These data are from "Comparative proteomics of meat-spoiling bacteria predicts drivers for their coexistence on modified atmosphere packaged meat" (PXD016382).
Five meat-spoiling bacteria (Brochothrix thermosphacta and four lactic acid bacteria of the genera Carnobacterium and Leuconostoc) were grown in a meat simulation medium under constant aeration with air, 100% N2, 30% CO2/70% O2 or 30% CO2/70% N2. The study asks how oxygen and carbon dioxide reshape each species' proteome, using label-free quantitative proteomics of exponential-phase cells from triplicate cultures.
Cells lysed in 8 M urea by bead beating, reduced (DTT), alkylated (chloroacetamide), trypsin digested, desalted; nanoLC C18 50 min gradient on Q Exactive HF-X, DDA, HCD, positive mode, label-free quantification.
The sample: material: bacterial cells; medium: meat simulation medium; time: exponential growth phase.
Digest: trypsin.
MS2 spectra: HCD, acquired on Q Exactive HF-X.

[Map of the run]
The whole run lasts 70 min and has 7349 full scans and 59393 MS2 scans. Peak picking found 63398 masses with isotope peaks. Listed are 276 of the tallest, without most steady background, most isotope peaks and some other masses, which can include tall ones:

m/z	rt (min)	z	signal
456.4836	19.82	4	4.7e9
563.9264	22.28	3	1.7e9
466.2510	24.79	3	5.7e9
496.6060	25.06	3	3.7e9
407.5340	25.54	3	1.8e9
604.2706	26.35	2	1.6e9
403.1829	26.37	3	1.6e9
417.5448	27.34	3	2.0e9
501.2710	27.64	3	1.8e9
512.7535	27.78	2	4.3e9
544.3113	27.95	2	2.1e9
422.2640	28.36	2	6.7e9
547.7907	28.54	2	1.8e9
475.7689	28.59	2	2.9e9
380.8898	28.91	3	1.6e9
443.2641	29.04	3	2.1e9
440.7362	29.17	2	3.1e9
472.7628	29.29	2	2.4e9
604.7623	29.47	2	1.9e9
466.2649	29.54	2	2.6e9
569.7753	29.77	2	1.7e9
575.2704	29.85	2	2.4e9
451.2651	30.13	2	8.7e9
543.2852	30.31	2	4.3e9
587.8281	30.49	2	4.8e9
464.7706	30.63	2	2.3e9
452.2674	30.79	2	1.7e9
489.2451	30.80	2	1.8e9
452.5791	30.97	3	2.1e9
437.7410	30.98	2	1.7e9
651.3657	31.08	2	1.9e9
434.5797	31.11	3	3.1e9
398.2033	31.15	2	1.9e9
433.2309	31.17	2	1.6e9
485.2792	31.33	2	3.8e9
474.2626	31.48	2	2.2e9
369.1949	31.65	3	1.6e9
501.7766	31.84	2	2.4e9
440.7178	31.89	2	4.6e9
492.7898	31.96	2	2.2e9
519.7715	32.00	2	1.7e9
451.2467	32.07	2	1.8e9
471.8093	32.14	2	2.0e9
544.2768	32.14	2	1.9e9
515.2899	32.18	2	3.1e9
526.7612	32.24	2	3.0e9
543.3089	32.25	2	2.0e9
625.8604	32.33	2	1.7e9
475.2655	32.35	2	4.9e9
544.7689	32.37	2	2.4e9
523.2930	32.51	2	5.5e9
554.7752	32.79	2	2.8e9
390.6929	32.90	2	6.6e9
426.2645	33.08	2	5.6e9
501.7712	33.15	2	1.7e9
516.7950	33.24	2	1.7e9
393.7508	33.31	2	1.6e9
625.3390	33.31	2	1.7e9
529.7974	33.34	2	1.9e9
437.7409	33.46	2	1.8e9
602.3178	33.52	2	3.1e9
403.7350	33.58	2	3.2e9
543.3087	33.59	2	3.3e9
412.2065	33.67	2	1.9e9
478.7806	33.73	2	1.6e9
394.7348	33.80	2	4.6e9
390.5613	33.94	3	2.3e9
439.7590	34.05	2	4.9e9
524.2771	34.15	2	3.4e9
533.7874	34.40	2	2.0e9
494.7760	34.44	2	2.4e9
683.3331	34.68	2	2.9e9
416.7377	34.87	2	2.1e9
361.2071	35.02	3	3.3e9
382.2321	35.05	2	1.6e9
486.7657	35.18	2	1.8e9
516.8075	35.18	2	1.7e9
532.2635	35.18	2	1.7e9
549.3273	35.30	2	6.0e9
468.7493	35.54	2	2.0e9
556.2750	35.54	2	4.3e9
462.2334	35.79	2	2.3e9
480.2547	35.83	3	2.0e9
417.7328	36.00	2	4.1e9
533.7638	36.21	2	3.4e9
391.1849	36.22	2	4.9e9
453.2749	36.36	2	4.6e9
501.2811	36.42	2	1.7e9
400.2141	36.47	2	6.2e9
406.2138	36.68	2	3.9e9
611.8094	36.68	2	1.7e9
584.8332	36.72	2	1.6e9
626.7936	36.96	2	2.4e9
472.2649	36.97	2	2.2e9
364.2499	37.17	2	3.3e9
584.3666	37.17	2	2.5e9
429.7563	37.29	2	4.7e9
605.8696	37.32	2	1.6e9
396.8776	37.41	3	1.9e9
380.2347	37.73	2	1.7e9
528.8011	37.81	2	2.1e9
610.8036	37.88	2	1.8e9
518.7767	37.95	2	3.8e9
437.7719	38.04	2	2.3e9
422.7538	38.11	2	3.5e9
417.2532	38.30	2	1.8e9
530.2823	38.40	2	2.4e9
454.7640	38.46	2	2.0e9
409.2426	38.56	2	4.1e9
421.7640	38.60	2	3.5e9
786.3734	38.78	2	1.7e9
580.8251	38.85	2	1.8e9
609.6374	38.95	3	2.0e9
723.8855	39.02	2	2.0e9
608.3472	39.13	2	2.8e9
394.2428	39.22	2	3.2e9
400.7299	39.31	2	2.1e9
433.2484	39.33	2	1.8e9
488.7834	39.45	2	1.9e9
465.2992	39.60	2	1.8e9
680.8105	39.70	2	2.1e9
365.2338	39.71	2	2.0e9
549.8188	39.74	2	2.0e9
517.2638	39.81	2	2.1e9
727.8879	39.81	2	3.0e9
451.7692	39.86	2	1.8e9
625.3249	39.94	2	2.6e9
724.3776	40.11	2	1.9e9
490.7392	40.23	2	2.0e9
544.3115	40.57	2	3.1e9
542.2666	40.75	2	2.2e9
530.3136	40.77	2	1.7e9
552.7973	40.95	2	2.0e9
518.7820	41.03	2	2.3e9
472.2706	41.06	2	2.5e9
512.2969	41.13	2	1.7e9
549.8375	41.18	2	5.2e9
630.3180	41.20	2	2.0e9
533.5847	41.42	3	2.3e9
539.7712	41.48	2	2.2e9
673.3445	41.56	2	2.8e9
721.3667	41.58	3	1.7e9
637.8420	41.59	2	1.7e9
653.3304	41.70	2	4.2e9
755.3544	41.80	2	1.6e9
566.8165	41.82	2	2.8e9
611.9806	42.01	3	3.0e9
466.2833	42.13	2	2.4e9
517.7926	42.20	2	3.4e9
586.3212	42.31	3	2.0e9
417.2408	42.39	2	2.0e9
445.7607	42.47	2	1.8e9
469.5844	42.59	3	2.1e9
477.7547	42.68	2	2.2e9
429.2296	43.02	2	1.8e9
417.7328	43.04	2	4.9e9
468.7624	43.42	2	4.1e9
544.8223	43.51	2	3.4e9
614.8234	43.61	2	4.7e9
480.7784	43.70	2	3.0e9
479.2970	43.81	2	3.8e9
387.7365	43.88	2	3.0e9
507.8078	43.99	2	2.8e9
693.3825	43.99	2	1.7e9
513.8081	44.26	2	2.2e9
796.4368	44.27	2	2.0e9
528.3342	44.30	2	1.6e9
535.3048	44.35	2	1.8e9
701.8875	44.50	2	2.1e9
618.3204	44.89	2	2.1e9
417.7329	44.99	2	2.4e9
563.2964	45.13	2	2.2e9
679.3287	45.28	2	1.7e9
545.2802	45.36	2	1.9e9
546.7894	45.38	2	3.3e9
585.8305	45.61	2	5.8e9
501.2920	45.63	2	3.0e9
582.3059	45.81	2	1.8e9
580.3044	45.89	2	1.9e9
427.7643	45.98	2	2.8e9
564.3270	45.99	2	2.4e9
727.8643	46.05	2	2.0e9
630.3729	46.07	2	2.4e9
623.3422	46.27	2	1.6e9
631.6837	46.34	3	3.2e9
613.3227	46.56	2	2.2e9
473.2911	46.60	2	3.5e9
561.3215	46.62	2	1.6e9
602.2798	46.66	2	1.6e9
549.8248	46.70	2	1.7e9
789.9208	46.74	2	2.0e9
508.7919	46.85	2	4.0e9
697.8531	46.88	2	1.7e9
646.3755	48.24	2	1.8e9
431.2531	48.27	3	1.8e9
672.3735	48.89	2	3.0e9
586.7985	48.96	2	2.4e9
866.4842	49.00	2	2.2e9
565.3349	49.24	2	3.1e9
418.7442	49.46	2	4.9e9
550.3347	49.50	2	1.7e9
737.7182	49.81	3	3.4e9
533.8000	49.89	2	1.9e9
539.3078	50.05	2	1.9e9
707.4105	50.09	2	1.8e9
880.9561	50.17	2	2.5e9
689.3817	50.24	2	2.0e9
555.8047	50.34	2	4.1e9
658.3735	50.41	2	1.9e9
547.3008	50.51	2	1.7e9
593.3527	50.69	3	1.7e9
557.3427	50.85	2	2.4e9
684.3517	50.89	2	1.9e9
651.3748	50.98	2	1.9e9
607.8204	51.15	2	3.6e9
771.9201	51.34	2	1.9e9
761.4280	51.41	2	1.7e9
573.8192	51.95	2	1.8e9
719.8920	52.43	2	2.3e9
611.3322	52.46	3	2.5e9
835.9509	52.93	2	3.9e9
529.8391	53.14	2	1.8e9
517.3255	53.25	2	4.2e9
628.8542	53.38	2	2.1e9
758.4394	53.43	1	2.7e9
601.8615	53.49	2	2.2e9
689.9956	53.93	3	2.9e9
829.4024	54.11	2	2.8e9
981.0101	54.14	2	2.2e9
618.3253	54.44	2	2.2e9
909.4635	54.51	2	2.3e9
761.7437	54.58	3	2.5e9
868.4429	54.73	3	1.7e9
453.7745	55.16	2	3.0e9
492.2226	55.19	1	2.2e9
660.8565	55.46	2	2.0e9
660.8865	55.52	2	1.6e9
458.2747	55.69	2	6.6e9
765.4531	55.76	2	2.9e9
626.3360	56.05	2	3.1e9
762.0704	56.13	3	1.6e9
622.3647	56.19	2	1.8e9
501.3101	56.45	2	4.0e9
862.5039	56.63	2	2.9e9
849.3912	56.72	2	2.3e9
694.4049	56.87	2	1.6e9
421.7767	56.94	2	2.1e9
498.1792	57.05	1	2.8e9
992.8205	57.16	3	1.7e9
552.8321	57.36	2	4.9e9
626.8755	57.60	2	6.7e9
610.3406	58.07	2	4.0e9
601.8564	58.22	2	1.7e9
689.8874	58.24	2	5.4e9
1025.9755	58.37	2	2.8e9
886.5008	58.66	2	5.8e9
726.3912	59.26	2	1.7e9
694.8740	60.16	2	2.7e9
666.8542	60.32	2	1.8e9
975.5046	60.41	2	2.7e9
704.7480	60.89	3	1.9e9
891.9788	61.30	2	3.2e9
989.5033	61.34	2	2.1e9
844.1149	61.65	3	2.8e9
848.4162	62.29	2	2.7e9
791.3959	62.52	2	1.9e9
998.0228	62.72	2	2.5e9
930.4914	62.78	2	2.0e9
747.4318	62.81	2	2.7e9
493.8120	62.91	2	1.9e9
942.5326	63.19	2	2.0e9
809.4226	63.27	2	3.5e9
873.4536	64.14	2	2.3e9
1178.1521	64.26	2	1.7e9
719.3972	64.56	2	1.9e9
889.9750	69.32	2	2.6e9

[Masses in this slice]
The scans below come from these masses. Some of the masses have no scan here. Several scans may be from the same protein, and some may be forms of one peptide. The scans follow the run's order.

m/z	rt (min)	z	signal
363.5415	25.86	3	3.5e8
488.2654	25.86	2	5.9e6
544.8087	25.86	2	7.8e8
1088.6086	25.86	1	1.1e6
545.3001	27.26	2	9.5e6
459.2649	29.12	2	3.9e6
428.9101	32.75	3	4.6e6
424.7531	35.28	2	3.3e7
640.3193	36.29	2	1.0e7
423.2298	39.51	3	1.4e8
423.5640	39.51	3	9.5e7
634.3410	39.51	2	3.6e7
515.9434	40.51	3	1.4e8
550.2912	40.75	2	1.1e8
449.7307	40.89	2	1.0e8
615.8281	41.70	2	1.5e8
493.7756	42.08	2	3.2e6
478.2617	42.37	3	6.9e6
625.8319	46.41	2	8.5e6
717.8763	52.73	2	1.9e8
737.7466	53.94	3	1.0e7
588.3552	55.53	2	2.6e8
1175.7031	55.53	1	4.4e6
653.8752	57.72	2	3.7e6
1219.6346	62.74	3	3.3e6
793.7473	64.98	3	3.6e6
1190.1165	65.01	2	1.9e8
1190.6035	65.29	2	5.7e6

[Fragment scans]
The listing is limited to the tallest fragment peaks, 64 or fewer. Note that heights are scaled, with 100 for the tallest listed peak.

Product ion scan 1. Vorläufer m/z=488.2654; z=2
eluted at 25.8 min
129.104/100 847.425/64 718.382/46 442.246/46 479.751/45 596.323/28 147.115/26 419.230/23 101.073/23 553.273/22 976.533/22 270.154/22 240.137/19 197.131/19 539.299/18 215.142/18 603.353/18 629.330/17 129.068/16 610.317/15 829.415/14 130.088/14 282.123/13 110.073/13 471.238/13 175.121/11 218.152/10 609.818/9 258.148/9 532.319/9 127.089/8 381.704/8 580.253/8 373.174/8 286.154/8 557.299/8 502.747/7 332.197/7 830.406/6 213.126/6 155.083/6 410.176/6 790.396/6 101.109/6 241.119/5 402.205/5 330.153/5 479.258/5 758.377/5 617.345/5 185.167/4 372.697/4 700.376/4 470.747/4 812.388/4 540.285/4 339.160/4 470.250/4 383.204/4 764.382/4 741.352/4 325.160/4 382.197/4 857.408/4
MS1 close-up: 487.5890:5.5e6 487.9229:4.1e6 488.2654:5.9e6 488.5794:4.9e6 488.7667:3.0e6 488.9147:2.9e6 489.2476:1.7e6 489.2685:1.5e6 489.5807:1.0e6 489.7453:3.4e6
Fragment ions:
- y_1, 147.12
- y_2, 218.15
- y_3, 332.20
- y_4, 419.23
- y_5, 532.32
- y_6, 603.35
- y_7, 718.38
- y_8, 847.43
- b_2, 258.15
- b_3, 373.17
- b_5, 557.30
- b_7, 758.38
- b_8, 829.42
- y_1-H2O, 129.10
- y_1-NH3, 130.09
- y_4-NH3, 402.21
- y_7-H2O, 700.38
- y_8-NH3, 830.41
- b_2-H2O, 240.14
- b_2-NH3, 241.12
- b_7-NH3, 741.35
- b_8-NH3, 812.39
- a_1, 101.11
- prec-H2O(2+), 479.26
- prec-NH3(2+), 479.75
Candidate peptides:
1. KEDAISNAK [0.99]
Source protein: ATP synthase subunit b (atpF, A0A9Q3SXV8)

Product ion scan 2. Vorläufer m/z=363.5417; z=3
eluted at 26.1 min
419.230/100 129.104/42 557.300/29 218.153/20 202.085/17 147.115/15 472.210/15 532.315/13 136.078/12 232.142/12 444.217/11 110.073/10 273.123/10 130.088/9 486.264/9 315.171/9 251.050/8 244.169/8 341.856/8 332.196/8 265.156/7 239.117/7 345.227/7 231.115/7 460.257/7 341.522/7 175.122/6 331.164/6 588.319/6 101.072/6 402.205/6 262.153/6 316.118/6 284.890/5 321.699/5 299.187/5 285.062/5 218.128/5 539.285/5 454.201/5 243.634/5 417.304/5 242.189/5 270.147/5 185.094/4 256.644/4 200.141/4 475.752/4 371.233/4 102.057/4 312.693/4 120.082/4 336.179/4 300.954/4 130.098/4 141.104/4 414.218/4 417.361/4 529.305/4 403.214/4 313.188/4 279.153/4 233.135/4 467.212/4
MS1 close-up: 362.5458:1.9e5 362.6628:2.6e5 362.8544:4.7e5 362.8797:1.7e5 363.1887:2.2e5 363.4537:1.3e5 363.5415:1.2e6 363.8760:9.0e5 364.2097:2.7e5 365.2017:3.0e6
Compared with scan 1, this peptide measures about 113.09 Da heavier. The two peak together, so the shorter may have broken off the longer in the ion source. Shared peaks include that scan's y_1, y_2, y_3, y_4 and y_5. Shifted by that mass: scan 1's b_2 to 371.23 (b_3 here), b_3 to 486.26 (b_4 here).
Fragment ions:
- y_1, 147.12
- y_2, 218.15
- y_3, 332.20
- y_4, 419.23
- y_5, 532.32
- b_2, 242.19
- b_3, 371.23
- b_4, 486.26
- b_4(2+), 243.63
- b_5, 557.30
- b_5(2+), 279.15
- y_1-H2O, 129.10
- y_1-NH3, 130.09
- y_2-H2O, 200.14
- y_3-NH3, 315.17
- y_4-NH3, 402.21
- b_5-H2O, 539.29
- b_5-H2O(2+), 270.15
- a_5, 529.31
- internal SN, 202.09
- internal SNA, 273.12
- internal EDA, 316.12
- internal KEDA, 444.22
- immonium E, 102.06
Candidate peptides:
1. LKEDAISNAK [0.99]
Source protein: ATP synthase subunit b (atpF, A0A9Q3SXV8)

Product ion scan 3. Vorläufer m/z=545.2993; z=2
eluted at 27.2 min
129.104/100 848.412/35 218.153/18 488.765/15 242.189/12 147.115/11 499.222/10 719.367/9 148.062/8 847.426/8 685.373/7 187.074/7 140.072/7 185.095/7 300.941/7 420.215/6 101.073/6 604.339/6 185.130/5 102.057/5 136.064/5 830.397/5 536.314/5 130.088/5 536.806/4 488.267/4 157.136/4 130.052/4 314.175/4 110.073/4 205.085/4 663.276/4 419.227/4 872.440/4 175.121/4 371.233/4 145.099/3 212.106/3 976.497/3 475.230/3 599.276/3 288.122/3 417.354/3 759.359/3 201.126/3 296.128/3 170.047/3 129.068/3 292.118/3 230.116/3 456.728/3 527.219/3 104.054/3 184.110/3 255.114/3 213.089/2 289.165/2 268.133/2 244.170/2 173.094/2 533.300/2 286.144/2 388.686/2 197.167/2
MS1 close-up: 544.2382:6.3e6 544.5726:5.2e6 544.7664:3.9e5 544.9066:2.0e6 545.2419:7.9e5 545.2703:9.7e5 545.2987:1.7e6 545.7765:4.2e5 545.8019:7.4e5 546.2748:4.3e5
Relative to scan 2, this peptide measures about 0.98 Da heavier. Recurring here: that scan's b_2, b_3, y_1 and y_2. Moved by the same mass: that scan's y_4 to 420.22, y_5 to 533.30.
Fragment ions:
- y_1, 147.12
- y_2, 218.15
- y_4, 420.22
- y_5, 533.30
- y_6, 604.34
- y_7, 719.37
- y_8, 848.41
- b_2, 242.19
- b_3, 371.23
- b_8, 872.44
- y_1-H2O, 129.10
- y_1-NH3, 130.09
- y_2-NH3, 201.13
- y_8-H2O, 830.40
- immonium E, 102.06
Candidate peptides:
1. LKEDAISN(+0.98)AK [0.98]
Source protein: ATP synthase subunit b (atpF, A0A9Q3SXV8)

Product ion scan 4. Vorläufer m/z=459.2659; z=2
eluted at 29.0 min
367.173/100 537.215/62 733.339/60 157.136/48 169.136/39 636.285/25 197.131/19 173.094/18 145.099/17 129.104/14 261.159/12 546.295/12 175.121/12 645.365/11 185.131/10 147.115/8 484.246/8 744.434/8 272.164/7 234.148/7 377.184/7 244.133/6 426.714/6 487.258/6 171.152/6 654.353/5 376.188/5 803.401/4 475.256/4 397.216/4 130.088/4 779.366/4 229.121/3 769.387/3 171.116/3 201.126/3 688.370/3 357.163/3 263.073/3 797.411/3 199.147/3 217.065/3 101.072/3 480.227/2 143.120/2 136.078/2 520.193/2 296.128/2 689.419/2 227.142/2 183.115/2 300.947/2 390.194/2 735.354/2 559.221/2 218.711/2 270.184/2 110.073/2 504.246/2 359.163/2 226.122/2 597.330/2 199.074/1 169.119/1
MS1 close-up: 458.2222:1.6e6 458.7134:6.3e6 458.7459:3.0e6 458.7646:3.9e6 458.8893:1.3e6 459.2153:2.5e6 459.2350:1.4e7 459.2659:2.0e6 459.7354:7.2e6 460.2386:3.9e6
Fragment ions:
- y_1, 147.12
- y_2, 261.16
- y_3, 376.19
- y_4, 475.26
- y_5, 546.30
- y_6, 645.37
- y_7, 744.43
- b_2, 173.09
- b_3, 272.16
- y_1-H2O, 129.10
- y_1-NH3, 130.09
- y_2-NH3, 244.13
- y_3-NH3, 359.16
- a_2, 145.10
Candidate peptides:
1. TAVVAVDNK selected as M+1 [0.99]
Source protein: Ribosomal silencing factor RsfS (rsfS, A0A9Q3SZ21)

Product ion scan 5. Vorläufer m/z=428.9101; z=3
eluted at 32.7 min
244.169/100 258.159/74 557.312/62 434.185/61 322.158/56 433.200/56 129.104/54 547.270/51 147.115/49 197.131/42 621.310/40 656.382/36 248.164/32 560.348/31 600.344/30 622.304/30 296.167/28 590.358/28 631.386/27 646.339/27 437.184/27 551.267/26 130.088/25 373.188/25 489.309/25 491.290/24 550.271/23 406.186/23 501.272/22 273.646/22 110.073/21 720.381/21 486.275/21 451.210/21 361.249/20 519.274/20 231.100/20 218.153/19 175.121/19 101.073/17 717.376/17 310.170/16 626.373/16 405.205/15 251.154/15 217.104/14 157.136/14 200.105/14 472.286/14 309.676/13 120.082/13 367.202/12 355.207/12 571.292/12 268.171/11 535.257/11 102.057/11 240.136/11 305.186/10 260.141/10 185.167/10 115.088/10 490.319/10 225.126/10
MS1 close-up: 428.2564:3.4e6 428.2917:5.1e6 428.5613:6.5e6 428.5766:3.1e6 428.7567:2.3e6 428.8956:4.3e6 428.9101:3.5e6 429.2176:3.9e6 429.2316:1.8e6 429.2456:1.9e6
Fragment ions:
- y_1, 175.12
- y_2, 322.16
- y_3, 437.18
- y_4, 550.27
- y_5, 621.31
- y_6, 720.38
- y_2-CH4SO, 258.16
- y_3-CH4SO, 373.19
- y_4-CH4SO, 486.28
- y_5-CH4SO, 557.31
- y_6-CH4SO, 656.38
- immonium H, 110.07
Candidate peptides:
1. KANHIVALDM(+15.99)R selected as M+1 [0.85]
Source protein: a variant or close relative of Ribosomal silencing factor RsfS (rsfS, A0A9Q3SZ21)

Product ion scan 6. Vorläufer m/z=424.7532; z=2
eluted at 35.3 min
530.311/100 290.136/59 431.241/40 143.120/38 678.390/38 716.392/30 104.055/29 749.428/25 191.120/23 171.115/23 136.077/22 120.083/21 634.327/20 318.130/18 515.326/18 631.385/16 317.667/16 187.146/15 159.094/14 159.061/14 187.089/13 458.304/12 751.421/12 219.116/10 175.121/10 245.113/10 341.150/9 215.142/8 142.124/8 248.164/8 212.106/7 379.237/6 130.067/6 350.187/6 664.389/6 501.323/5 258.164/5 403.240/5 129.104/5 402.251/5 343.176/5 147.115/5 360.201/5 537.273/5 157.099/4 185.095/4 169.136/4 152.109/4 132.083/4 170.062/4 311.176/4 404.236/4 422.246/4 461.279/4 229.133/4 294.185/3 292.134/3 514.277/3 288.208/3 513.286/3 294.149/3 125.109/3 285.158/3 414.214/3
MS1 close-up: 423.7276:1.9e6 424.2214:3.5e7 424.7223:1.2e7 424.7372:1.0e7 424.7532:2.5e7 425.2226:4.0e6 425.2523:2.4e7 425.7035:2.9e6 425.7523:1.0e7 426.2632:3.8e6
Fragment ions:
- y_1, 147.12
- y_2, 248.16
- y_4, 458.30
- y_5, 515.33
- y_5(2+), 258.16
- y_6, 678.39
- y_7, 749.43
- b_2, 171.12
- y_1-H2O, 129.10
- a_2, 143.12
- internal AYG, 292.13
- immonium Y, 136.08
Candidate peptides:
1. VAYGPLTK [0.99]
Source protein: ATP synthase subunit b (atpF, A0A9Q3SXV8)
Probably mixed in: MWVANAR (2+, m/z 424.22): y_1 175.12, b_2 318.13, y_3 360.20, y_4 431.24, y_5 530.31, y_6 716.39

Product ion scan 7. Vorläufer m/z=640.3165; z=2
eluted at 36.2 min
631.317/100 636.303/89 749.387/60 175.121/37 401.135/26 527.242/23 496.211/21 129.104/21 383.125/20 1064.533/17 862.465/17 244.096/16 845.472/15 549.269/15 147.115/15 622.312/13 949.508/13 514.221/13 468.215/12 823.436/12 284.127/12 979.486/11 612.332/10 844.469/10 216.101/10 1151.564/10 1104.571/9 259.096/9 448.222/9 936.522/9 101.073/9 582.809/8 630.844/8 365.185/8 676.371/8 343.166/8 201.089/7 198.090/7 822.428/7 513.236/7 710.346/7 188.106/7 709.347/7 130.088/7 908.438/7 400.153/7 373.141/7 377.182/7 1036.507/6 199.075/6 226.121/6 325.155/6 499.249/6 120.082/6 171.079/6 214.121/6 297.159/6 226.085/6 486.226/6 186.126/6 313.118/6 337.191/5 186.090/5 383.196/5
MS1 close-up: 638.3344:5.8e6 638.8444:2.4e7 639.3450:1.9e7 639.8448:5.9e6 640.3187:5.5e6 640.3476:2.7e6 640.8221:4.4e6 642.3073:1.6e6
Fragment ions:
- y_1, 175.12
- y_3, 377.18
- y_4, 448.22
- y_5, 549.27
- y_6, 636.30
- y_7, 749.39
- y_8, 862.47
- y_9, 949.51
- y_10, 1064.53
- y_11, 1151.56
- b_2, 216.10
- y_8-H2O, 844.47
- b_2-H2O, 198.09
- b_2-NH3, 199.08
- b_3-H2O, 313.12
- b_4-H2O, 400.15
- b_4-NH3, 401.14
- b_5-H2O, 513.24
- b_5-NH3, 514.22
- a_1, 101.07
- a_2, 188.11
- prec-H2O(2+), 631.32
Candidate peptides:
1. QSDSLISTASDR [0.99]
Source protein: ATP synthase subunit b (atpF, A0A9Q3SXV8)

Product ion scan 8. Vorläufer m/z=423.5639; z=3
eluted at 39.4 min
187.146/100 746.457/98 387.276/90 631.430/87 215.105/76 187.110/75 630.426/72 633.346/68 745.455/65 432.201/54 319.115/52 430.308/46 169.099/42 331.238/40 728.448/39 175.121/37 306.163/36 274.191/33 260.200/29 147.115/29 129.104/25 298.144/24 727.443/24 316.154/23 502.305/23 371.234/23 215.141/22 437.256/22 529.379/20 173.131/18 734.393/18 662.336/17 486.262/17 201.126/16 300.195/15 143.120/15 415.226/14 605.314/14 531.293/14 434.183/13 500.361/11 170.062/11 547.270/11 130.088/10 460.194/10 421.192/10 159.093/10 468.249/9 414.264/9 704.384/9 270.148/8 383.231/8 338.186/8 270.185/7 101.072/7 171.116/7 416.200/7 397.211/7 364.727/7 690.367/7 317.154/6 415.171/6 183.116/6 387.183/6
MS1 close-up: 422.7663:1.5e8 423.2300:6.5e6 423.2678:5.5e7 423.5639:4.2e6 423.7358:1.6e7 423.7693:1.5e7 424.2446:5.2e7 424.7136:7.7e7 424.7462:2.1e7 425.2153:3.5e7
Fragment ions:
- y_1, 175.12
- y_2, 306.16
- y_3, 421.19
- y_5, 605.31
- y_6, 704.38
- b_4-NH3, 434.18
- b_5-NH3, 547.27
- a_1, 101.07
Candidate peptides:
1. QANHIVALDMR selected as M+1 [0.90]
Source protein: Ribosomal silencing factor RsfS (rsfS, A0A9Q3SZ21)

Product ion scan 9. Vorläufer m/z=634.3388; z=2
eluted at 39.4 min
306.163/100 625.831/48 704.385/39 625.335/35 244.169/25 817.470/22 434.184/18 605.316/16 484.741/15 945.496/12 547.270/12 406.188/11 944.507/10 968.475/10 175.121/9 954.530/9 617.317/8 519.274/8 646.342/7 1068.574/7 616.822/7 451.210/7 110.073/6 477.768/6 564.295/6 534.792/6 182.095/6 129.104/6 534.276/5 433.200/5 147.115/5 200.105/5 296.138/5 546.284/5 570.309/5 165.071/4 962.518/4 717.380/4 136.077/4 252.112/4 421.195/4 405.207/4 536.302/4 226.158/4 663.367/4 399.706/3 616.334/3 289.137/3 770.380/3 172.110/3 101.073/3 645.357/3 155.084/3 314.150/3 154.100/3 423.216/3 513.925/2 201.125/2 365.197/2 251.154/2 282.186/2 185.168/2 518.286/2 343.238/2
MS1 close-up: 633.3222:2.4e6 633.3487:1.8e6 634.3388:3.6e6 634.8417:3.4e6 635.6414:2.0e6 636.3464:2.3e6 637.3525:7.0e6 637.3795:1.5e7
Fragment ions:
- y_1, 175.12
- y_2, 306.16
- y_3, 421.20
- y_4, 534.28
- y_5, 605.32
- y_6, 704.39
- y_7, 817.47
- y_8, 954.53
- y_8(2+), 477.77
- y_9, 1068.57
- y_9(2+), 534.79
- y_10(2+), 570.31
- b_2, 200.11
- b_3, 314.15
- b_4, 451.21
- b_5, 564.30
- b_6, 663.37
- b_9, 962.52
- y_2-NH3, 289.14
- b_2-H2O, 182.10
- b_3-H2O, 296.14
- b_4-H2O, 433.20
- b_4-NH3, 434.18
- b_5-H2O, 546.28
- b_5-NH3, 547.27
- b_6-H2O, 645.36
- b_6-NH3, 646.34
- b_7-NH3, 717.38
- b_9-H2O, 944.51
- b_9-NH3, 945.50
- a_1, 101.07
- a_2, 172.11
- a_4, 423.22
- a_5, 536.30
- prec-H2O(2+), 625.34
- prec-NH3(2+), 625.83
- internal HI, 251.15
- internal NH, 252.11
- internal NHI, 365.20
- immonium H, 110.07
Candidate peptides:
1. QANHIVALDMR [0.99]
Source protein: Ribosomal silencing factor RsfS (rsfS, A0A9Q3SZ21)

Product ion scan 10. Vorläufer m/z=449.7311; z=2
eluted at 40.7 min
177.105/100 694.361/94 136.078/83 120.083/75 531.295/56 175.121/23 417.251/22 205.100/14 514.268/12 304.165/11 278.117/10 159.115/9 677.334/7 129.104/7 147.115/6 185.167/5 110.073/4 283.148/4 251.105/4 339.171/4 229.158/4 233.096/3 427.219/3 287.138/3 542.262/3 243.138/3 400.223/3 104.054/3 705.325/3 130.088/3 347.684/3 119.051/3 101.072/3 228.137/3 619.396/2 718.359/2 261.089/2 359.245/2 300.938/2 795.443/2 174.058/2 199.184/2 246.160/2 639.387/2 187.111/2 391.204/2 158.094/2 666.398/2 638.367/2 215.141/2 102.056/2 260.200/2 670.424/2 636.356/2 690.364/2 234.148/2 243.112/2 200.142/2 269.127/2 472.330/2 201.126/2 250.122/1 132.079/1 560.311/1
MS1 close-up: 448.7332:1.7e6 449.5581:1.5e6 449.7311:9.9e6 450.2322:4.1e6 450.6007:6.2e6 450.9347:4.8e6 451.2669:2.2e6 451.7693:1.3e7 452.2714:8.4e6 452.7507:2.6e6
Fragment ions:
- y_1, 175.12
- y_2, 304.17
- y_3, 417.25
- y_4, 531.30
- y_5, 694.36
- y_5(2+), 347.68
- b_2, 205.10
- y_1-NH3, 158.09
- y_2-NH3, 287.14
- y_3-NH3, 400.22
- y_4-NH3, 514.27
- y_5-NH3, 677.33
- y_5-NH3(2+), 339.17
- a_2, 177.11
- internal NL-CO, 200.14
- internal LE-CO, 215.14
- internal NL, 228.14
- internal LE, 243.14
- internal YN-CO, 250.12
- internal YN, 278.12
- internal YNL, 391.20
- immonium E, 102.06
- immonium F, 120.08
- immonium Y, 136.08
Candidate peptides:
1. GFYNLER [0.99]
Source protein: Ribosomal silencing factor RsfS (rsfS, A0A9Q3SZ21)

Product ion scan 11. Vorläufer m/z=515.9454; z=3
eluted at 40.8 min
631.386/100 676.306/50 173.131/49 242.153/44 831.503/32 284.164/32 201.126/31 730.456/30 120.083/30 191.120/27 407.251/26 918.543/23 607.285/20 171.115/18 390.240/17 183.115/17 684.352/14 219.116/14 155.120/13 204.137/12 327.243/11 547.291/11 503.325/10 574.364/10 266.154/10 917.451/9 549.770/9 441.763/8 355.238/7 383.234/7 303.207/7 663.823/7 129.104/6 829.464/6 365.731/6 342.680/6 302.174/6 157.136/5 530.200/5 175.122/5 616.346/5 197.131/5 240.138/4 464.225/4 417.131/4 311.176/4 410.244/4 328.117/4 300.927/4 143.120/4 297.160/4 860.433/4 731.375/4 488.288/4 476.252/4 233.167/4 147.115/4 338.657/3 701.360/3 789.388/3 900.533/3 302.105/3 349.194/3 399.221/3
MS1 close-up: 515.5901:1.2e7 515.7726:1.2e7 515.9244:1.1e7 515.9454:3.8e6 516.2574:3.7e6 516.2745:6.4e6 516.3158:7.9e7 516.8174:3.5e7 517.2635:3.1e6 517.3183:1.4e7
Fragment ions:
- y_1, 175.12
- y_4, 488.29
- y_6, 616.35
- y_7, 731.38
- b_7, 701.36
- b_3-H2O, 297.16
- b_4-H2O, 410.24
Candidate peptides:
1. ADKISADIDGAELAR selected as M+1 [0.35]
2. ADKISADIDGAEIAR selected as M+1 [0.35]
Source protein: ATP synthase subunit b (atpF, A0A9Q3SXV8), if the peptide is right

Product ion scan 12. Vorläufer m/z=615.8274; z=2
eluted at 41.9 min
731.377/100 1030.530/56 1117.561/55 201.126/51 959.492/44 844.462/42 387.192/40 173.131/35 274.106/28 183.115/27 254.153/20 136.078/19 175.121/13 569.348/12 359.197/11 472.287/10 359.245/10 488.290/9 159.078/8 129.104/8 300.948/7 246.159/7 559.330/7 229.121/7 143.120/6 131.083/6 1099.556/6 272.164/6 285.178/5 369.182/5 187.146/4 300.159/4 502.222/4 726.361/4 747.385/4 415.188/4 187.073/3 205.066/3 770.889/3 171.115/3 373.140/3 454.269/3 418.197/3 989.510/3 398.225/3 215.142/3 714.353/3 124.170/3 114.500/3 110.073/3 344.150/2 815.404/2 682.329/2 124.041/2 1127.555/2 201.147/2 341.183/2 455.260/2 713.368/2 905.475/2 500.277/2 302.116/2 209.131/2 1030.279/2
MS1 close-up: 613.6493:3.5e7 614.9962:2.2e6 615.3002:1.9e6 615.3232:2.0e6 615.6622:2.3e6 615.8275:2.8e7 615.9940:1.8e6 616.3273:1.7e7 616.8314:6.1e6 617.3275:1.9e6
Fragment ions:
- y_1, 175.12
- y_2, 246.16
- y_3, 359.25
- y_4, 488.29
- y_5, 559.33
- y_7, 731.38
- y_8, 844.46
- y_9, 959.49
- y_10, 1030.53
- y_11, 1117.56
- b_2, 201.13
- b_3, 272.16
- b_4, 387.19
- b_5, 500.28
- y_7-H2O, 713.37
- y_7-NH3, 714.35
- y_11-H2O, 1099.56
- b_2-H2O, 183.12
- b_3-H2O, 254.15
- b_4-H2O, 369.18
- a_2, 173.13
- a_4, 359.20
- internal SA-CO, 131.08
- internal SA, 159.08
- internal AD, 187.07
- internal DI, 229.12
- internal SAD, 274.11
- internal ADI, 300.16
- internal DID, 344.15
- internal DGAE, 373.14
- internal ADID, 415.19
Candidate peptides:
1. ISADIDGAELAR [0.50]
2. ISADIDGAEIAR [0.50]
Source protein: ATP synthase subunit b (atpF, A0A9Q3SXV8)

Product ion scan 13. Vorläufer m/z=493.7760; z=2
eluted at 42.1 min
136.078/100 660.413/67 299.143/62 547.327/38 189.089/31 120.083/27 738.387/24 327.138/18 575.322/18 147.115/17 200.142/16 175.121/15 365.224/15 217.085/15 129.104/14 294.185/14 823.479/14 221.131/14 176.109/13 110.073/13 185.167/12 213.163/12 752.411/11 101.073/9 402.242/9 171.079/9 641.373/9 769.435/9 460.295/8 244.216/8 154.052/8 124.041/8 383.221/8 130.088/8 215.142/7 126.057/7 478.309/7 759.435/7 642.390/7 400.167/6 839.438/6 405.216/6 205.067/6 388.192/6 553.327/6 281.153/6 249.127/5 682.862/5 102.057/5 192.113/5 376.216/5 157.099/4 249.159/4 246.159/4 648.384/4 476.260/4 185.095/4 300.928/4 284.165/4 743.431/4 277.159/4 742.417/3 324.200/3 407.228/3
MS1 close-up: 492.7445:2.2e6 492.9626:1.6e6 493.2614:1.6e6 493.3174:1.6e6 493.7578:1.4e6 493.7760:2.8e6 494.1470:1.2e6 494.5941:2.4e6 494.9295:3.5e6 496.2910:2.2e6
Fragment ions:
- y_1, 175.12
- y_2, 246.16
- y_4, 460.30
- y_5, 547.33
- y_6, 660.41
- y_7, 823.48
- b_2, 327.14
- a_2, 299.14
- internal ST-H2O, 171.08
- internal ST, 189.09
- internal TI, 215.14
- internal YL, 277.16
- immonium Y, 136.08
Candidate peptides:
1. YYLSTIAR [0.99]
Source protein: Uncharacterized protein (KIJ12_01985, A0A9Q3XST1)

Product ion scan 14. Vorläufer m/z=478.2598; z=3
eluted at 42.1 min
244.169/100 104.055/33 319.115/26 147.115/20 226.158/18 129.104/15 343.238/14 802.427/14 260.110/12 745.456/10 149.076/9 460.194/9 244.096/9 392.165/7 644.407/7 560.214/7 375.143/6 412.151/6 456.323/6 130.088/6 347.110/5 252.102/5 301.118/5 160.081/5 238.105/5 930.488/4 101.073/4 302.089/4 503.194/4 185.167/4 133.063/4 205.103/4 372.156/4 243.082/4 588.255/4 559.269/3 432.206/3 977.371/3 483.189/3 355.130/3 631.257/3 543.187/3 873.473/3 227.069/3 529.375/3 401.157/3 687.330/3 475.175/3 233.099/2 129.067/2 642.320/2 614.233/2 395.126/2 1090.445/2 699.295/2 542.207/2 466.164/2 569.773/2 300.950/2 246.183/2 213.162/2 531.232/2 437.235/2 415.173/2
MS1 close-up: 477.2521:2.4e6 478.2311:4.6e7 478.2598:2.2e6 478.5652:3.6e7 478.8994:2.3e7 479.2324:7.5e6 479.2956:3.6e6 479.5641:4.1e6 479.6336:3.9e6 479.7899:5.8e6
Fragment ions: none made
Candidate peptides: no reliable match

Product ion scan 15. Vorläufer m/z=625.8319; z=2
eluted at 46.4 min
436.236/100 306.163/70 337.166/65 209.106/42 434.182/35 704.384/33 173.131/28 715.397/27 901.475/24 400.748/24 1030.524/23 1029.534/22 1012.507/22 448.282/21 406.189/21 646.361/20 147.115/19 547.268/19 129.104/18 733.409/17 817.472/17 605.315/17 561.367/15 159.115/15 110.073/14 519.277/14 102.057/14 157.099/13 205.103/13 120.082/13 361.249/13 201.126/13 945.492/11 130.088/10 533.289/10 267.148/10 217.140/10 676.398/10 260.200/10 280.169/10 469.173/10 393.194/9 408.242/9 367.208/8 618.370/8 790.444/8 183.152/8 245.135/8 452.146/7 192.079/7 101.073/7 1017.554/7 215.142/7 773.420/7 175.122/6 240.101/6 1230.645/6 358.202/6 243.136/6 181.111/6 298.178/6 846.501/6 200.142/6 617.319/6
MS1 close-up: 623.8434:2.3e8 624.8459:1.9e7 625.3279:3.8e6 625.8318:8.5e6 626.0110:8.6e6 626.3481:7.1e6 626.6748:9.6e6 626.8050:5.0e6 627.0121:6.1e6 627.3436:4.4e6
Relative to scan 9, this peptide measures about 17.01 Da lighter. Shared peaks include scan 9's y_1, y_2, y_5, y_6 and y_7. Moved by the same mass: scan 9's b_5 to 547.27, b_9 to 945.49.
Fragment ions:
- y_1, 175.12
- y_2, 306.16
- y_5, 605.32
- y_6, 704.38
- y_7, 817.47
- b_4, 434.18
- b_5, 547.27
- b_9, 945.49
- a_4, 406.19
- a_5, 519.28
- prec-NH3(2+), 617.32
- internal ANHI, 436.24
- immonium Q, 101.07
- immonium H, 110.07
Candidate peptides:
1. (-17.03)-QANHIVALDMR [0.90]
Source protein: Ribosomal silencing factor RsfS (rsfS, A0A9Q3SZ21)

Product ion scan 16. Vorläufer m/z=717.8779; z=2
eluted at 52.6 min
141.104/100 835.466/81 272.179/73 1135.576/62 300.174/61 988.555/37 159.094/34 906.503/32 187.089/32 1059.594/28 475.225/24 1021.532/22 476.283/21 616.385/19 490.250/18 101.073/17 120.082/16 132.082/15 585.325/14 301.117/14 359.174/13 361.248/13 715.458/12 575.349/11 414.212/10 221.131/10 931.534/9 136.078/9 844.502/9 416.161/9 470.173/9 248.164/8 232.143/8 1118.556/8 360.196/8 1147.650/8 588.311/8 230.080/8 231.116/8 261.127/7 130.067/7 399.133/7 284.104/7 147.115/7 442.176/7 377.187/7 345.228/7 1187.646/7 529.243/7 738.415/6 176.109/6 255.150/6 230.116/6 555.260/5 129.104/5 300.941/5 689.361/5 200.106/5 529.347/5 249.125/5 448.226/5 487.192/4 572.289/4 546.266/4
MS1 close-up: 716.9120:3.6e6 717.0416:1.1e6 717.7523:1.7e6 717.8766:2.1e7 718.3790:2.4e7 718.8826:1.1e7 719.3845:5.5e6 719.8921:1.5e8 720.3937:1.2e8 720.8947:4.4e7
Fragment ions:
- y_1, 147.12
- y_2, 248.16
- y_3, 361.25
- y_4, 476.28
- y_5, 575.35
- y_6, 738.42
- y_7, 835.47
- y_8, 906.50
- y_9, 1021.53
- y_10, 1135.58
- b_2, 300.17
- b_4, 529.24
- y_1-H2O, 129.10
- y_10-NH3, 1118.56
- a_2, 272.18
- internal ND, 230.08
- internal PY, 261.13
- internal NDA, 301.12
- internal PYV, 360.20
- internal WND, 416.16
- internal PYVD, 475.23
- internal PYVDL, 588.31
- internal PYVDLT, 689.36
- immonium Y, 136.08
- immonium W, 159.09
Candidate peptides:
1. LWNDAPYVDLTK [0.99]
Source protein: Ribosomal silencing factor RsfS (rsfS, A0A9Q3SZ21)

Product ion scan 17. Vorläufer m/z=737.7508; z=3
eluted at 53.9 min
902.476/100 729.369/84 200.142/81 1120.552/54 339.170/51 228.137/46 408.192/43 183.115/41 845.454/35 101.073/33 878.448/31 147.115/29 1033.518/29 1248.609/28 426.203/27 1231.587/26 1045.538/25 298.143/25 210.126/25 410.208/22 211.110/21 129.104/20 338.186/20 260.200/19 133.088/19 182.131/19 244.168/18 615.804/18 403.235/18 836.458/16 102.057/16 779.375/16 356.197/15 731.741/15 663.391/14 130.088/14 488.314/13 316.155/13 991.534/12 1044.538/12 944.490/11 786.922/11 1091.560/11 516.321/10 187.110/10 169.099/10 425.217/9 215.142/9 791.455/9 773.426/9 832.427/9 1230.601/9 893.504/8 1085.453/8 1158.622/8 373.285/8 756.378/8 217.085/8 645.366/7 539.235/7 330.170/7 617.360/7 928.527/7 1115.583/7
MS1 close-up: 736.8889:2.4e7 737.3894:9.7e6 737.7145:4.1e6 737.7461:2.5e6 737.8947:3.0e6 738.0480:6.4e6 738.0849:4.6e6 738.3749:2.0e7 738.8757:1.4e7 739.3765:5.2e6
Fragment ions:
- y_1, 147.12
- y_2, 260.20
- y_7, 645.37
- y_8, 773.43
- y_11, 1115.58
- y_15(2+), 786.92
- y_16(2+), 836.46
- y_18(2+), 928.53
- b_2, 228.14
- b_3, 356.20
- y_1-H2O, 129.10
- y_1-NH3, 130.09
- b_2-H2O, 210.13
- b_2-NH3, 211.11
- b_3-H2O, 338.19
- b_3-NH3, 339.17
- b_4-NH3, 410.21
- a_1, 101.07
- a_2, 200.14
- prec-H2O(3+), 731.74
- internal VTE, 330.17
- immonium E, 102.06
Candidate peptides:
1. QVQAIVTEVKDQVQAAGGEIK [0.90]
Source protein: Ribosomal silencing factor RsfS (rsfS, A0A9Q3SZ21)
Probably mixed in: LGEHNIDVLEGNEQFINAAK (3+, m/z 737.72): y_4 403.24, y_5 516.32, y_6 663.39, b_7 779.38, y_7 791.46, b_8 878.45, b_9 991.53, y_10 1091.56

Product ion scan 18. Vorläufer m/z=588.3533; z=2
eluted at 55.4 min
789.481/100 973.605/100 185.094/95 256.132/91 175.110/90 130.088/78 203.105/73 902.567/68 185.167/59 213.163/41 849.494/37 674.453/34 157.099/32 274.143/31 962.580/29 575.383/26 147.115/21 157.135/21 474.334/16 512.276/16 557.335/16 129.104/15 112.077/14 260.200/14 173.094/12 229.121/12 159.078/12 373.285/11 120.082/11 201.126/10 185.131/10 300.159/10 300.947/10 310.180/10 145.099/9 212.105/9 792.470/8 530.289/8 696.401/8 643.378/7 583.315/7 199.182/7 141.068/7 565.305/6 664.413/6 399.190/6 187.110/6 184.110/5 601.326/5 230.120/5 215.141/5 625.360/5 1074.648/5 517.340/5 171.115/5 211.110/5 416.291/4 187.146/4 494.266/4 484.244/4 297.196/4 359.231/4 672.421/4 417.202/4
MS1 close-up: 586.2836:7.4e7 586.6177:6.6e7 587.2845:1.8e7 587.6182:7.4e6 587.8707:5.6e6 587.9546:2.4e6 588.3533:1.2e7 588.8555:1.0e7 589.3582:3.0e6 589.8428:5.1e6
Fragment ions:
- y_1, 147.12
- y_2, 260.20
- y_3, 373.29
- y_4, 474.33
- y_5, 575.38
- y_6, 674.45
- y_7, 789.48
- y_8, 902.57
- y_9, 973.61
- y_10, 1074.65
- b_2, 203.11
- b_3, 274.14
- b_6, 601.33
- y_1-H2O, 129.10
- y_1-NH3, 130.09
- b_2-H2O, 185.09
- b_3-H2O, 256.13
- b_5-H2O, 484.24
- b_6-H2O, 583.32
- a_2, 175.11
- internal TA-CO, 145.10
- internal AL-CO, 157.14
- internal TA, 173.09
- internal AL, 185.13
- internal TL-CO, 187.15
- internal VT, 201.13
- internal TL, 215.14
- internal LD, 229.12
- internal ALD, 300.16
- internal DVTT, 417.20
Candidate peptides:
1. TTALDVTTLLK [0.99]
Source protein: Ribosomal silencing factor RsfS (rsfS, A0A9Q3SZ21)

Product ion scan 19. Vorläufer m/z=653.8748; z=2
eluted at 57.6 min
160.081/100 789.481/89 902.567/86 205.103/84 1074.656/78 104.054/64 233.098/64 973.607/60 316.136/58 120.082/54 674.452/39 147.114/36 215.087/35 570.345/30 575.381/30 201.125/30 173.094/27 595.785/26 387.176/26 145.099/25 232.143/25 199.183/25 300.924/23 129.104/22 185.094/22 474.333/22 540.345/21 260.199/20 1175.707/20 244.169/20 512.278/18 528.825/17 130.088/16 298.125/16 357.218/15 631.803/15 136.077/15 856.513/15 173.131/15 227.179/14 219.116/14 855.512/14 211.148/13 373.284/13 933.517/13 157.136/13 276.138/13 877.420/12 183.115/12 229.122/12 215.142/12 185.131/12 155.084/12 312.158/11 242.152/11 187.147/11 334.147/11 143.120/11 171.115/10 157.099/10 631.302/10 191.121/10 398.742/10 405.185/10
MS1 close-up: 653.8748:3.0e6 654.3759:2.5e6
Compared with scan 18, this peptide measures about 131.04 Da heavier. The peaks in common include that scan's y_3, y_4, y_5, y_6, y_7, y_8, y_9 and y_10. Moved by the same mass: that scan's b_2 to 334.15 (b_3 here), b_3 to 405.19 (b_4 here).
Fragment ions:
- y_1, 147.11
- y_2, 260.20
- y_3, 373.28
- y_4, 474.33
- y_5, 575.38
- y_6, 674.45
- y_7, 789.48
- y_8, 902.57
- y_9, 973.61
- y_10, 1074.66
- y_11, 1175.71
- b_2, 233.10
- b_3, 334.15
- b_4, 405.19
- y_1-H2O, 129.10
- y_1-NH3, 130.09
- y_10-H2O(2+), 528.83
- b_2-H2O, 215.09
- b_3-H2O, 316.14
- b_4-H2O, 387.18
- a_2, 205.10
- internal TA-CO, 145.10
- internal TA-H2O, 155.08
- internal AL-CO, 157.14
- internal TA, 173.09
- internal VT-CO, 173.13
- internal VT-H2O, 183.12
- internal AL, 185.13
- internal TL-CO, 187.15
- internal LL-CO, 199.18
- internal VT, 201.13
- internal TL, 215.14
- internal LL, 227.18
- internal LD, 229.12
- immonium M, 104.05
Candidate peptides:
1. MTTALDVTTLLK [0.99]
Source protein: Ribosomal silencing factor RsfS (rsfS, A0A9Q3SZ21)

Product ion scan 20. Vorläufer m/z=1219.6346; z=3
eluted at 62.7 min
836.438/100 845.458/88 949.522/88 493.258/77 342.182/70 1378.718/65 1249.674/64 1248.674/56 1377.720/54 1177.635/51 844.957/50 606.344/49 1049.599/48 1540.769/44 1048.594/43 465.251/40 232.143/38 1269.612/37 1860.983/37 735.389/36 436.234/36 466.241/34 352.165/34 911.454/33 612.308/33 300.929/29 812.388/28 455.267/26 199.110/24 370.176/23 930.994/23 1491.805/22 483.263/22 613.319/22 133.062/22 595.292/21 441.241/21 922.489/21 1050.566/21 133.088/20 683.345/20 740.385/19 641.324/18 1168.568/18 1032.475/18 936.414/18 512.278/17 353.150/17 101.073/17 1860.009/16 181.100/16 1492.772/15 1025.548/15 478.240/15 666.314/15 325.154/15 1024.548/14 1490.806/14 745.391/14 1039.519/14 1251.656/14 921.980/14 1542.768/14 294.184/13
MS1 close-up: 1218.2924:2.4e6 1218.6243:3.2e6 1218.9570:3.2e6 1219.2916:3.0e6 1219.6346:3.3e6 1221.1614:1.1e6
Fragment ions: none made
Candidate peptides: no confident match

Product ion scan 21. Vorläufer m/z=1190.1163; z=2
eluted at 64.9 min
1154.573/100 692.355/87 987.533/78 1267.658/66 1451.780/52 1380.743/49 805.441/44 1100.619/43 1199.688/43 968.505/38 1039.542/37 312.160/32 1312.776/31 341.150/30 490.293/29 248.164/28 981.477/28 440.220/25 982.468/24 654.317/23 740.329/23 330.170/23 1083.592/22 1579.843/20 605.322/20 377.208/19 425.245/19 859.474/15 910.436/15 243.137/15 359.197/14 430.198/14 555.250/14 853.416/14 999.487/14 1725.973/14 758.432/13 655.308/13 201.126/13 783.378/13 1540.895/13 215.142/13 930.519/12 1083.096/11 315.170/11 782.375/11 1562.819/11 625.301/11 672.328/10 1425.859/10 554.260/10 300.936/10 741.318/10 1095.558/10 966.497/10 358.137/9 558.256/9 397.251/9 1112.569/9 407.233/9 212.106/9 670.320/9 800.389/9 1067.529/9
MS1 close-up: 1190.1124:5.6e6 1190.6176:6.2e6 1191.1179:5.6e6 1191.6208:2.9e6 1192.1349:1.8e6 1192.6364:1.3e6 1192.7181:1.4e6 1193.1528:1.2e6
Fragment ions:
- y_2, 248.16
- y_3, 377.21
- y_4, 490.29
- y_5, 605.32
- y_6, 692.36
- y_7, 805.44
- y_8, 968.51
- y_9, 1039.54
- y_10, 1154.57
- y_11, 1267.66
- y_12, 1380.74
- y_13, 1451.78
- y_14, 1579.84
- b_2, 243.14
- b_3, 330.17
- b_6, 672.33
- b_7, 800.39
- b_9, 999.49
- b_10, 1112.57
- y_3-H2O, 359.20
- y_14-NH3, 1562.82
- b_3-H2O, 312.16
- b_4-H2O, 425.25
- b_6-H2O, 654.32
- b_6-NH3, 655.31
- b_7-H2O, 782.38
- b_8-H2O, 910.44
- b_9-H2O, 981.48
- b_9-NH3, 982.47
- a_2, 215.14
- internal LS, 201.13
- internal SLN, 315.17
- internal SLND, 430.20
Candidate peptides:
1. ELSLNDQQALIDAYISDLETK [0.99]
Source protein: ATP synthase subunit b (atpF, A0A9Q3SXV8)
Probably mixed in: DVPNEVNADIIVIGATGLNAVER (2+, m/z 1190.15): b_5 555.25, y_8 859.47, y_9 930.52, y_10 987.53, y_11 1100.62, y_12 1199.69, y_13 1312.78, y_14 1425.86, y_15 1540.90, y_17 1725.97

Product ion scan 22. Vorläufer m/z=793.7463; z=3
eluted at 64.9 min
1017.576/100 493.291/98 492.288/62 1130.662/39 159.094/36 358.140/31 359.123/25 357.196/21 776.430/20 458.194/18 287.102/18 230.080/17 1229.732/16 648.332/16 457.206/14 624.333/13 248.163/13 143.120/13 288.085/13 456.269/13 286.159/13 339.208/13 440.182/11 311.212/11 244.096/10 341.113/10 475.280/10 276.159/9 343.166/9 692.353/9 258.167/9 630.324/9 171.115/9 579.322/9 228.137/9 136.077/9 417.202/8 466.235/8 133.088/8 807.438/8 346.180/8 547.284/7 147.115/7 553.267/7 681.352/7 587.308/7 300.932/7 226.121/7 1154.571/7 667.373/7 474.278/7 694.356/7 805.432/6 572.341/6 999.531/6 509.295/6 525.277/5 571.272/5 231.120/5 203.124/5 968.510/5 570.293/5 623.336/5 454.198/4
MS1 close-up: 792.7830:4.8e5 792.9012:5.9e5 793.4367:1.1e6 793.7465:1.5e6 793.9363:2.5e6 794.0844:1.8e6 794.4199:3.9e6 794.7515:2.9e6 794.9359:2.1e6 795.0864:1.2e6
Same neutral mass as scan 21, at another charge and at about the same time. Recurring here: that scan's y_2, y_6, y_7, y_8 and y_10.
Fragment ions:
- y_1, 147.12
- y_2, 248.16
- y_6, 692.35
- y_7, 805.43
- y_8, 968.51
- y_10, 1154.57
- y_5-H2O, 587.31
- immonium Y, 136.08
Candidate peptides:
1. ELSLNDQQALIDAYISDLETK [0.90]
Source protein: ATP synthase subunit b (atpF, A0A9Q3SXV8)

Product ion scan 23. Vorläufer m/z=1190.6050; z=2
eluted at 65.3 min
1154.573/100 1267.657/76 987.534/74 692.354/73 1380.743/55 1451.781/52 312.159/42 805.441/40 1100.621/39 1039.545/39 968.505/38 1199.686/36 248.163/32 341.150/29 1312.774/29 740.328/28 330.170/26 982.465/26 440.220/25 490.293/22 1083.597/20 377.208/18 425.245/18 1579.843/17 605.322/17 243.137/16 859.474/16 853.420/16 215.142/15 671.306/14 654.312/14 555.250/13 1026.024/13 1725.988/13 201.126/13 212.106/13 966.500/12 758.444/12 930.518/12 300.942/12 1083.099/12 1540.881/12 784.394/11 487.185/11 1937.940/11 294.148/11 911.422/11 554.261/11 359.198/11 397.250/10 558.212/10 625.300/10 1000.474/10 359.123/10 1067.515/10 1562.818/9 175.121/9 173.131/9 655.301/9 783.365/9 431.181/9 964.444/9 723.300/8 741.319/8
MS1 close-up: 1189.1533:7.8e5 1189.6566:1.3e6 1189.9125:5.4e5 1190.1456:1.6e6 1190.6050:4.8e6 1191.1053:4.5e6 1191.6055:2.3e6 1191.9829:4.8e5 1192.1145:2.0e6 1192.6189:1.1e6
Relative to scan 21, this peptide measures about 0.98 Da heavier. The peaks in common include that scan's y_7, y_8, y_9, y_10, y_11, y_12, y_13 and y_14. Shifted by that mass: that scan's b_9 to 1000.47.
Fragment ions:
- y_2, 248.16
- y_3, 377.21
- y_4, 490.29
- y_5, 605.32
- y_6, 692.35
- y_7, 805.44
- y_8, 968.51
- y_9, 1039.55
- y_10, 1154.57
- y_11, 1267.66
- y_12, 1380.74
- y_13, 1451.78
- y_14, 1579.84
- y_18(2+), 1026.02
- b_2, 243.14
- b_3, 330.17
- b_9, 1000.47
- y_3-H2O, 359.20
- y_14-NH3, 1562.82
- b_3-H2O, 312.16
- b_4-H2O, 425.25
- b_6-H2O, 655.30
- b_7-H2O, 783.37
- b_8-H2O, 911.42
- b_9-H2O, 982.47
- a_2, 215.14
- internal LS-CO, 173.13
- internal LS, 201.13
- internal N(+0.98)DQ, 359.12
- internal SLN(+0.98)D, 431.18
- internal N(+0.98)DQQ, 487.19
Candidate peptides:
1. ELSLN(+0.98)DQQALIDAYISDLETK [0.65]
2. ELSLNDQ(+0.98)QALIDAYISDLETK [0.35]
Source protein: ATP synthase subunit b (atpF, A0A9Q3SXV8)

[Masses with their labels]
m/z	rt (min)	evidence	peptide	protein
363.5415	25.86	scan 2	LKEDAISNAK	atpF
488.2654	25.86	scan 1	KEDAISNAK	atpF
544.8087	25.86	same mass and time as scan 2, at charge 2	LKEDAISNAK	atpF
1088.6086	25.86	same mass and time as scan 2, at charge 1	LKEDAISNAK	atpF
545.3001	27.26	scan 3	LKEDAISN(+0.98)AK	atpF
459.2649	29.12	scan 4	TAVVAVDNK selected as M+1	rsfS
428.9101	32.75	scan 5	KANHIVALDM(+15.99)R selected as M+1	a variant or close relative of rsfS
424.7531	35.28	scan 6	VAYGPLTK	atpF
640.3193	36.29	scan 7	QSDSLISTASDR	atpF
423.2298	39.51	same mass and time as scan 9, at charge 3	QANHIVALDMR	rsfS
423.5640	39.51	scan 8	QANHIVALDMR selected as M+1	rsfS
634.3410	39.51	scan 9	QANHIVALDMR	rsfS
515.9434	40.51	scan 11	ADKISADIDGAELAR selected as M+1 (only a guess)	atpF, if the peptide is right
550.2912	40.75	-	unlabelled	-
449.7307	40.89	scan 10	GFYNLER	rsfS
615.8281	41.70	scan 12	ISADIDGAELAR (I or L uncertain)	atpF
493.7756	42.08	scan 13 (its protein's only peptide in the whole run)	YYLSTIAR	Uncharacterized protein (A0A9Q3XST1) (rests on one peptide)
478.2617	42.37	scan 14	unlabelled	-
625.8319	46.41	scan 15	(-17.03)-QANHIVALDMR	rsfS
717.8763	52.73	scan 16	LWNDAPYVDLTK	rsfS
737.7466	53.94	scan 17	QVQAIVTEVKDQVQAAGGEIK	rsfS
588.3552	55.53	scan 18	TTALDVTTLLK	rsfS
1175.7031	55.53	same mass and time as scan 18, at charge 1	TTALDVTTLLK	rsfS
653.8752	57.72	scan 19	MTTALDVTTLLK	rsfS
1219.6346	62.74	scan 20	unlabelled	-
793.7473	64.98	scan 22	ELSLNDQQALIDAYISDLETK	atpF
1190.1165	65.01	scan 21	ELSLNDQQALIDAYISDLETK	atpF
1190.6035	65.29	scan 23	ELSLN(+0.98)DQQALIDAYISDLETK (site uncertain)	atpF

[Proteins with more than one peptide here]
- Scans 1, 2, 3, 6, 7, 12, 21, 22 and 23: 6 peptides of ATP synthase subunit b (atpF, A0A9Q3SXV8). These scans cover residues 34-41, 50-61, 96-107, 122-131 and 149-169 of its 169 residues. Scan 11 may belong here too.
- Scans 4, 5, 8, 9, 10, 15, 16, 17, 18 and 19: 8 peptides of Ribosomal silencing factor RsfS (rsfS, A0A9Q3SZ21) or of its close relatives.